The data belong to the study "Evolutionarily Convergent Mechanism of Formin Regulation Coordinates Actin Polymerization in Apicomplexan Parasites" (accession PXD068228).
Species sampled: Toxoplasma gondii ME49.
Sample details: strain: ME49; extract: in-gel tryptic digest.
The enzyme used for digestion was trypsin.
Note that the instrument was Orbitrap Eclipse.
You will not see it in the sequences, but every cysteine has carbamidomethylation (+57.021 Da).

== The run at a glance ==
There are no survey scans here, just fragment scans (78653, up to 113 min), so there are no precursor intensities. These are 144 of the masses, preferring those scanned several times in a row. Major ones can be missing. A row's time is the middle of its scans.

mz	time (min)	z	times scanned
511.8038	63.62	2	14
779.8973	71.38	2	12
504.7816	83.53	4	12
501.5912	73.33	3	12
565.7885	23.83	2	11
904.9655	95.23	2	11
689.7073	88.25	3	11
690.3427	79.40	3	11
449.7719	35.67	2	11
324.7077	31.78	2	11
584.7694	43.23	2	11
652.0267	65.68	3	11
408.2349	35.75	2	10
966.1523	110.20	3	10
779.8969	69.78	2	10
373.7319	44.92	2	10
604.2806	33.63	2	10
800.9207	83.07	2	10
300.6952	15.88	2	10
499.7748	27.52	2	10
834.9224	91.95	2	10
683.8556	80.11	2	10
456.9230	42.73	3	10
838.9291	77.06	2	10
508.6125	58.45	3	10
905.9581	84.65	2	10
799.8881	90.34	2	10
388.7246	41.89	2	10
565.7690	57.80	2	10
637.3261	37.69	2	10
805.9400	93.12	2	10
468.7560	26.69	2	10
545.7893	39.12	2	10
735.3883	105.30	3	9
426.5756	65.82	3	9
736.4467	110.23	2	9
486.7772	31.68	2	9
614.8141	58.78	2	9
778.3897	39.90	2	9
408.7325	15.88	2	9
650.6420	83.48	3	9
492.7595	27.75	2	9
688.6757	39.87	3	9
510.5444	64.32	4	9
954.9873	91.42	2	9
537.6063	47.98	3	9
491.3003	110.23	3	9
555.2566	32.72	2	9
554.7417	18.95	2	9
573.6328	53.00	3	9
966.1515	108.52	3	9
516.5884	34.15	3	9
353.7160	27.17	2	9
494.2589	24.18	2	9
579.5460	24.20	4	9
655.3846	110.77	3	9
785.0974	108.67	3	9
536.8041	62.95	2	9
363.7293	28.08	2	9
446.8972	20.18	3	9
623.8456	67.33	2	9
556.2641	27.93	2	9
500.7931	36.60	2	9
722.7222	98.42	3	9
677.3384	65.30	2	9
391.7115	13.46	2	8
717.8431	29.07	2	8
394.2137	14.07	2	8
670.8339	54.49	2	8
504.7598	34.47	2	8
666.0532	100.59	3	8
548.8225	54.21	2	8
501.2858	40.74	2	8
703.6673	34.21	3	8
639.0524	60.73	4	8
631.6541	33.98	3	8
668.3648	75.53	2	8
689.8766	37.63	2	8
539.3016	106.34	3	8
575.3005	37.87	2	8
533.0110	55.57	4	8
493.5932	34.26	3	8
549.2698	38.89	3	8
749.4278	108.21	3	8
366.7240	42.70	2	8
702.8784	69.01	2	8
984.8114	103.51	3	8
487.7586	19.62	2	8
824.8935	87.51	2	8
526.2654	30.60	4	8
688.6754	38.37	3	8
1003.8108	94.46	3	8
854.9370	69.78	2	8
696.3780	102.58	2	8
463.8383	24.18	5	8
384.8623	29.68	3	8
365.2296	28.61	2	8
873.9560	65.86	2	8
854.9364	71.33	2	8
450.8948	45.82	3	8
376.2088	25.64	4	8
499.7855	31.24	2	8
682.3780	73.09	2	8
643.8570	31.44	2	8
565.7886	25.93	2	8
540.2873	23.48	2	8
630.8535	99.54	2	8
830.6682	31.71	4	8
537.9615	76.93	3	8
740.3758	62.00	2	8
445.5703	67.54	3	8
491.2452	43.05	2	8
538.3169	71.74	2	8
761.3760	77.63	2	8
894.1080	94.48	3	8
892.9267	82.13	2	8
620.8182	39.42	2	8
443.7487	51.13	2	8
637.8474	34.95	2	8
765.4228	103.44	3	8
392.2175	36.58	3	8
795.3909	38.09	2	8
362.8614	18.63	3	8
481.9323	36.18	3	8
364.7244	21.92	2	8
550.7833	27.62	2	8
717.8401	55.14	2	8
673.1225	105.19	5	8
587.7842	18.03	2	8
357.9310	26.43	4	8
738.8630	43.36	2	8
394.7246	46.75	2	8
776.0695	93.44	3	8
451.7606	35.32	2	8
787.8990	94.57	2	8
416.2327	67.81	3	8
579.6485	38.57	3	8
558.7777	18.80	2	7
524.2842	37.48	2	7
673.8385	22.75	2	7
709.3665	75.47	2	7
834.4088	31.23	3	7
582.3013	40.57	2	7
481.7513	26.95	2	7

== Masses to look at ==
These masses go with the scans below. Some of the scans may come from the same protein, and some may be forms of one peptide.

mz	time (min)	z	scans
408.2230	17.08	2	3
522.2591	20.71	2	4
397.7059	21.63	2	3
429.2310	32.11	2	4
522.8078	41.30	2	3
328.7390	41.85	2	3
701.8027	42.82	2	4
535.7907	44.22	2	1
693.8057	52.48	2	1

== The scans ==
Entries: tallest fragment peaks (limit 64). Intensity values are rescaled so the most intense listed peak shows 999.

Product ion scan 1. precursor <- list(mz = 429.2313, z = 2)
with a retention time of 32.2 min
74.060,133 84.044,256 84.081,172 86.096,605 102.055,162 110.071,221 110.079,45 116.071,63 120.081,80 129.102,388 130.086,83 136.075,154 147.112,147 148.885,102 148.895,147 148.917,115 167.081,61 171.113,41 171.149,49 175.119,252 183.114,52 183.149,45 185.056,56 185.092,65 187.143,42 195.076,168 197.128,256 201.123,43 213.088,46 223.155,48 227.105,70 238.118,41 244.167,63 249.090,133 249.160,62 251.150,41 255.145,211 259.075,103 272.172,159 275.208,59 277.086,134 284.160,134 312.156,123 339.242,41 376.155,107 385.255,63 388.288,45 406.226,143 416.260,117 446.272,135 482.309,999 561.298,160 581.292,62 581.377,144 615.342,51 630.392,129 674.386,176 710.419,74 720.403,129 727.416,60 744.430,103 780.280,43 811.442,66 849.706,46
Rank 1: M[Oxidation]EVPLPR
Match confidence: 99%
Protein: Transmembrane protein (TGME49_226500, S8G606)
Fragment matches: 84.044 (imm E-H2O), 86.096 (imm L/I), 102.055 (imm E), 175.119 (y1), 213.088 (b2-CH4SO), 249.090 (a2), 255.145 (y2-NH3), 259.075 (b2-H2O), 272.172 (y2), 277.086 (b2), 312.156 (b3-CH4SO), 376.155 (b3), 385.255 (y3), 482.309 (y4), 581.377 (y5), 710.419 (y6)

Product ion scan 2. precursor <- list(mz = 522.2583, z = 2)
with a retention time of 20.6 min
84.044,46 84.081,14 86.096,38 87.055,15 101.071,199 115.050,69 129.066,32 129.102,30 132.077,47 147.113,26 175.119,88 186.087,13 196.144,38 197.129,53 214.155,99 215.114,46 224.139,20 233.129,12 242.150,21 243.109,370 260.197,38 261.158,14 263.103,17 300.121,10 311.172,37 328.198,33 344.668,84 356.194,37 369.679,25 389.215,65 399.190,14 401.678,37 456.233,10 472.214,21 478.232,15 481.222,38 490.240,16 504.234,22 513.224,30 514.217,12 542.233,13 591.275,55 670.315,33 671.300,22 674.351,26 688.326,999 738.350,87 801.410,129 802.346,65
Rank 1: GGQLPSDVDR
Match confidence: 99%
Protein: Transmembrane protein (TGME49_226500, S8G606)
Fragment matches: 84.044 (imm Q-NH3), 86.096 (imm L/I), 87.055 (a2), 101.071 (imm Q), 115.050 (b2), 175.119 (y1), 186.087 (int GQ), 214.155 (int QL-CO), 215.114 (a3), 242.150 (int QL), 243.109 (b3), 300.121 (int PSD), 328.198 (a4), 344.668 (y6++), 356.194 (b4), 389.215 (y3), 399.190 (int PSDV), 456.233 (y8-H2O++), 514.217 (int PSDVD), 591.275 (y5), 670.315 (y6-H2O), 671.300 (y6-NH3), 688.326 (y6), 801.410 (y7)

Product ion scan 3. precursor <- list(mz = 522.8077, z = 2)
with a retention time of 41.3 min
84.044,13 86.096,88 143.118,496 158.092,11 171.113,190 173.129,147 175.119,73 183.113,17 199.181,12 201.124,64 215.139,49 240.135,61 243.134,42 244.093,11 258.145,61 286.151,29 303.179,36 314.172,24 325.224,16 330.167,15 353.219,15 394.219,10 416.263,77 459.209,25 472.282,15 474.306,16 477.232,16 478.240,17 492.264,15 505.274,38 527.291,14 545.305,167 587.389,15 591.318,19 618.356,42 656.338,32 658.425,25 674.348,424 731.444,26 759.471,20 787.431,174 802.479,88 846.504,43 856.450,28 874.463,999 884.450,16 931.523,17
Rank 1: TPSTAIVLSR
Match confidence: 90%
Protein: Aquaporin 1 (TGRH88_039160, A0A7J6K0V1)
Fragment matches: 86.096 (imm L/I), 158.092 (y1-NH3), 171.113 (a2), 175.119 (y1), 258.145 (a3), 472.282 (y9++), 474.306 (y4), 587.389 (y5), 658.425 (y6), 759.471 (y7), 846.504 (y8)
Likely also present: AVSLEEIQR/2 at m/z 522.79, with 303.179 (y2), 416.263 (y3), 545.305 (y4), 674.348 (y5), 787.431 (y6), 874.463 (y7)

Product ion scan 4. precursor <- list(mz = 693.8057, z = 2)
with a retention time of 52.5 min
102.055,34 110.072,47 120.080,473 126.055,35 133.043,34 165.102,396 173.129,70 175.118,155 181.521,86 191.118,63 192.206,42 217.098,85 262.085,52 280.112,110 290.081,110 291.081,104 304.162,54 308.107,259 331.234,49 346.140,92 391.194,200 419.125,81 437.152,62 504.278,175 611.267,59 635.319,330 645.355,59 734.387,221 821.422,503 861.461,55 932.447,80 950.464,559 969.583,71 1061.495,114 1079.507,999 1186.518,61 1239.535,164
Rank 1: FCEESVMISER
Match confidence: 99%
Protein: Transmembrane protein (TGME49_226500, S8G606)
Fragment matches: 102.055 (imm E), 120.080 (imm F), 133.043 (imm C(cam)), 175.118 (y1), 262.085 (int CE-CO), 280.112 (a2), 290.081 (int CE), 304.162 (y2), 308.107 (b2), 391.194 (y3), 419.125 (int CEE), 437.152 (b3), 504.278 (y4), 611.267 (y10-H2O++), 635.319 (y5), 734.387 (y6), 821.422 (y7), 932.447 (y8-H2O), 950.464 (y8), 1061.495 (y9-H2O), 1079.507 (y9), 1239.535 (y10)

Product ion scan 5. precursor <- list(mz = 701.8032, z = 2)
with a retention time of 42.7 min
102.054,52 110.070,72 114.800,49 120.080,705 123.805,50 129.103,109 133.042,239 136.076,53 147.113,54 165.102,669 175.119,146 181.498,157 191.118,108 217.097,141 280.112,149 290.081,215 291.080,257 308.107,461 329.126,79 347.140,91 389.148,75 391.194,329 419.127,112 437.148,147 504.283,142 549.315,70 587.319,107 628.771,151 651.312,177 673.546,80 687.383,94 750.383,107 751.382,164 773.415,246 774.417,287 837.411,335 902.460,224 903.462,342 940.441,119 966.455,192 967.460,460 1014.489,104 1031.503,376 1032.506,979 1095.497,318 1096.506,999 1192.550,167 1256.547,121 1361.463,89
Compared with scan 4, the neutral mass is about 15.99 Da heavier. Recurring here: that scan's b2, b3, y1 and y3. Moved by the same mass: that scan's y5 to 651.312, y6 to 750.383, y7 to 837.411, y8 to 966.455, y9 to 1095.497.
Rank 1: FCEESVM[Oxidation]ISER
Match confidence: 99%
Protein: Transmembrane protein (TGME49_226500, S8G606)
Fragment matches: 102.054 (imm E), 120.080 (imm F), 133.042 (imm C(cam)), 175.119 (y1), 280.112 (a2), 308.107 (b2), 391.194 (y3), 437.148 (b3), 651.312 (y5), 750.383 (y6), 773.415 (y7-CH4SO), 837.411 (y7), 902.460 (y8-CH4SO), 966.455 (y8), 1031.503 (y9-CH4SO), 1095.497 (y9)

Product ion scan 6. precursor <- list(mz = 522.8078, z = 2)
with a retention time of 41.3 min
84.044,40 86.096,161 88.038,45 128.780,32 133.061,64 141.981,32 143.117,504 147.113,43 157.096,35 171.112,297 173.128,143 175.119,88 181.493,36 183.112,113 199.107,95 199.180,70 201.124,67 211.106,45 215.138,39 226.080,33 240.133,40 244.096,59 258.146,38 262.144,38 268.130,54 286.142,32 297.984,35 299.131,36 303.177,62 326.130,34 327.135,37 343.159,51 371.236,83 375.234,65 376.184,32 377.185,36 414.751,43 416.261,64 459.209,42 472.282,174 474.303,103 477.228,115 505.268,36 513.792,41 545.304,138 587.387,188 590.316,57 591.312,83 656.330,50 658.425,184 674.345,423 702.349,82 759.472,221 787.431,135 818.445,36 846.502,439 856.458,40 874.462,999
Same precursor as scan 3 and at about the same time. Recurring here: scan 3's y1, y4, y5, y6, y7, y8 and y9++.
Rank 1: TPSTAIVLSR
Match confidence: 99%
Protein: Aquaporin 1 (TGRH88_039160, A0A7J6K0V1)
Fragment matches: 86.096 (imm L/I), 171.112 (a2), 175.119 (y1), 199.107 (b2), 258.146 (a3), 268.130 (b3-H2O), 286.142 (b3), 371.236 (y7-H2O++), 375.234 (y3), 414.751 (y8-H2O++), 472.282 (y9++), 474.303 (y4), 587.387 (y5), 658.425 (y6), 759.472 (y7), 846.502 (y8)
Likely also present: AVSLEEIQR/2 at m/z 522.79, with 303.177 (y2), 416.261 (y3), 545.304 (y4), 674.345 (y5), 787.431 (y6), 874.462 (y7)

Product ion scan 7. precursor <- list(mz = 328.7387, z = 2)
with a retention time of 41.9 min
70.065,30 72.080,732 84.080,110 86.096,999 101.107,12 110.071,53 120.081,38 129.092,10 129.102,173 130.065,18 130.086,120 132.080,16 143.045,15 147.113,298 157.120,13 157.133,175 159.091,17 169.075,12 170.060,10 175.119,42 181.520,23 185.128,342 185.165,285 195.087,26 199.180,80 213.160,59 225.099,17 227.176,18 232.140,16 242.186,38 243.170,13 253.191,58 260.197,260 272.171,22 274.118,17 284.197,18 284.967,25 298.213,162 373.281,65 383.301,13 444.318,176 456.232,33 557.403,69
Rank 1: none found

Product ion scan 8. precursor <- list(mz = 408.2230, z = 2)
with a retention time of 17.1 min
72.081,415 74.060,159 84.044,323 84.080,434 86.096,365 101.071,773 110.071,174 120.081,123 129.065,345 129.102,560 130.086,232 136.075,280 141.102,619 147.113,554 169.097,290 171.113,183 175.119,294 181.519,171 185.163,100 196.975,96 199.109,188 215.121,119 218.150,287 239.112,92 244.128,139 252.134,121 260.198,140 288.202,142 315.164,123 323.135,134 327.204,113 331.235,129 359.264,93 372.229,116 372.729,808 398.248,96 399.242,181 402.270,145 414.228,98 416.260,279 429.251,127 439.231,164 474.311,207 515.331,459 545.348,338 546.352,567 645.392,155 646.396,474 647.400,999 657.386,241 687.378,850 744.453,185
Rank 1: GAGDVQLR
Match confidence: 98%
Protein: Aquaporin 1 (TGRH88_039160, A0A7J6K0V1)
Fragment matches: 72.081 (imm V), 84.044 (imm Q-NH3), 86.096 (imm L/I), 101.071 (a2), 129.065 (b2), 175.119 (y1), 288.202 (y2), 398.248 (y3-H2O), 416.260 (y3), 515.331 (y4), 687.378 (y6)

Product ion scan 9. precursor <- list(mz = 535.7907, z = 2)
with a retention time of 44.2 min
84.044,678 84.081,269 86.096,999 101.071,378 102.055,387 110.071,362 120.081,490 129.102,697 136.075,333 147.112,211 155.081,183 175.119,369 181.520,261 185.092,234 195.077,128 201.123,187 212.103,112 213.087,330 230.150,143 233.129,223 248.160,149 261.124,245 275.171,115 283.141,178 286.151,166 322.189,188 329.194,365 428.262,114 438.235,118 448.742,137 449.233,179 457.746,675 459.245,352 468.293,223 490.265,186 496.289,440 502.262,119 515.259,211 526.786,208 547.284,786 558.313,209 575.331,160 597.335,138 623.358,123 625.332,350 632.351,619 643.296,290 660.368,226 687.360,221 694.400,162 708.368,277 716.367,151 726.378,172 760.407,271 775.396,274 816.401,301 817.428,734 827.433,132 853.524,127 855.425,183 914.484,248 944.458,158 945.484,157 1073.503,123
Rank 1: GVPGQGFVPGR
Match confidence: 99%
Protein: Aquaporin 1 (TGRH88_039160, A0A7J6K0V1)
Fragment matches: 84.044 (imm Q-NH3), 101.071 (imm Q), 120.081 (imm F), 129.102 (a2), 175.119 (y1), 283.141 (int PGQ), 329.194 (y3), 428.262 (y4), 449.233 (y9-NH3++), 457.746 (y9++), 526.786 (precursor-H2O++), 575.331 (y5), 632.351 (y6), 760.407 (y7), 817.428 (y8), 914.484 (y9)
Likely also present: REPLETEPDEQEEVHFR/4 at m/z 535.75, with 286.151 (b2), 322.189 (y2), 459.245 (y3), 496.289 (b4), 558.313 (y4), 625.332 (b5), 687.360 (y5), 726.378 (b6), 816.401 (y6), 855.425 (b7), 944.458 (y7), 1073.503 (y8)

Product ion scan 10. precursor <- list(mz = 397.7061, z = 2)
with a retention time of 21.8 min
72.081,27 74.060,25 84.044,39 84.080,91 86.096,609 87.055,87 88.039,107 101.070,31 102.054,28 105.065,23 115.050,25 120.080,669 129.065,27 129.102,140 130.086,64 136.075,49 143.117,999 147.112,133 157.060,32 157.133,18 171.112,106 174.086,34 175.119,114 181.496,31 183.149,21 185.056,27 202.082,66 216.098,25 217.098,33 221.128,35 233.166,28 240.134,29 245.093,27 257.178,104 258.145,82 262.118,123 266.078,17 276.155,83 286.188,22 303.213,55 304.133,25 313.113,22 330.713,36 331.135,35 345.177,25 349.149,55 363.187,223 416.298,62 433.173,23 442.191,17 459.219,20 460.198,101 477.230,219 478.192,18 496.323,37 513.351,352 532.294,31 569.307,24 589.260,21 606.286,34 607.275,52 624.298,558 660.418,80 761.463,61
Rank 1: GLFNSEK
Match confidence: 99%
Protein: Transmembrane protein (TGME49_226500, S8G606)
Fragment matches: 84.044 (imm E-H2O), 84.080 (imm K-NH3), 86.096 (imm L/I), 87.055 (imm N), 102.054 (imm E), 120.080 (imm F), 129.102 (y1-H2O), 130.086 (y1-NH3), 143.117 (a2), 147.112 (y1), 171.112 (b2), 258.145 (y2-H2O), 262.118 (int FN), 276.155 (y2), 345.177 (y3-H2O), 349.149 (int FNS), 363.187 (y3), 459.219 (y4-H2O), 460.198 (y4-NH3), 477.230 (y4), 478.192 (int FNSE), 606.286 (y5-H2O), 607.275 (y5-NH3), 624.298 (y5)
Likely also present: NSQTTFPLKR/3 at m/z 397.89, with 175.119 (y1), 202.082 (b2), 303.213 (y2), 416.298 (y3), 513.351 (y4), 660.418 (y5), 761.463 (y6)

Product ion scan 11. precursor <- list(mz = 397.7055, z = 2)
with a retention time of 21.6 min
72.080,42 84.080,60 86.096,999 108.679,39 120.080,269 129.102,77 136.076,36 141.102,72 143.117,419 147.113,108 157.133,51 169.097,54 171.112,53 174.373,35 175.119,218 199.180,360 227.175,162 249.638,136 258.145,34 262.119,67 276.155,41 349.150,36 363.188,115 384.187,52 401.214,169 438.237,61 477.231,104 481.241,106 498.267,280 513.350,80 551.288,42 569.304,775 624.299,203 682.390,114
Same precursor as scan 10 and at about the same time. The peaks in common include that scan's b2, y1, y2, y3, y4 and y5.
Rank 1: GLFNSEK
Match confidence: 99%
Protein: Transmembrane protein (TGME49_226500, S8G606)
Fragment matches: 84.080 (imm K-NH3), 86.096 (imm L/I), 120.080 (imm F), 129.102 (y1-H2O), 143.117 (a2), 147.113 (y1), 171.112 (b2), 258.145 (y2-H2O), 262.119 (int FN), 276.155 (y2), 349.150 (int FNS), 363.188 (y3), 477.231 (y4), 624.299 (y5)

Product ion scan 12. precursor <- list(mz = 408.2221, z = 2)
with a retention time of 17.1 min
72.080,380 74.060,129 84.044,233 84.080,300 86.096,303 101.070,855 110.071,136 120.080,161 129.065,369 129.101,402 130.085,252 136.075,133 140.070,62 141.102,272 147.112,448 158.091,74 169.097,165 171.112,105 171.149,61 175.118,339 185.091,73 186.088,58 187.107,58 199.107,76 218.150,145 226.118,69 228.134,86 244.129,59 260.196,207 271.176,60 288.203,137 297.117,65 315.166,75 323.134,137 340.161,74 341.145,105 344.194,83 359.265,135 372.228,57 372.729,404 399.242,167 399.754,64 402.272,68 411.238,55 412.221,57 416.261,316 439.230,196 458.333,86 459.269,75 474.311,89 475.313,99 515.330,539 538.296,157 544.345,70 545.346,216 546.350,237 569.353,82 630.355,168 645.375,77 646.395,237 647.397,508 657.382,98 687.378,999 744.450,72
The same precursor as scan 8 and at about the same time. Recurring here: scan 8's b2, y1, y2, y3, y4 and y6.
Rank 1: GAGDVQLR
Match confidence: 99%
Protein: Aquaporin 1 (TGRH88_039160, A0A7J6K0V1)
Fragment matches: 72.080 (imm V), 84.044 (imm Q-NH3), 86.096 (imm L/I), 101.070 (a2), 129.065 (b2), 158.091 (a3), 175.118 (y1), 186.088 (b3), 228.134 (int VQ), 271.176 (y2-NH3), 288.203 (y2), 344.194 (y6++), 416.261 (y3), 515.330 (y4), 630.355 (y5), 687.378 (y6)

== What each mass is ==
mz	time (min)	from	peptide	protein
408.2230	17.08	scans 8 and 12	GAGDVQLR	Aquaporin 1 (A0A7J6K0V1)
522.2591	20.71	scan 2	GGQLPSDVDR	Transmembrane protein (S8G606)
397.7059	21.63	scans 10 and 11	GLFNSEK	Transmembrane protein (S8G606)
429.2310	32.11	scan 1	M[Oxidation]EVPLPR	Transmembrane protein (S8G606)
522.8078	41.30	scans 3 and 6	TPSTAIVLSR	Aquaporin 1 (A0A7J6K0V1)
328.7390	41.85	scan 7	unknown	-
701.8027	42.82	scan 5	FCEESVM[Oxidation]ISER	Transmembrane protein (S8G606)
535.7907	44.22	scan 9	GVPGQGFVPGR	Aquaporin 1 (A0A7J6K0V1)
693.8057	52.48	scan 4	FCEESVMISER	Transmembrane protein (S8G606)

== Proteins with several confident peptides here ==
- Scans 1, 2, 4, 5, 10 and 11: 4 peptides of Transmembrane protein (TGME49_226500, S8G606). These scans cover residues 9-15, 60-70 and 73-89 of its 92 residues.
- Scans 3, 6, 8, 9 and 12: 3 peptides of Aquaporin 1 (TGRH88_039160, A0A7J6K0V1). These scans cover residues 57-77 and 100-107 of its 396 residues.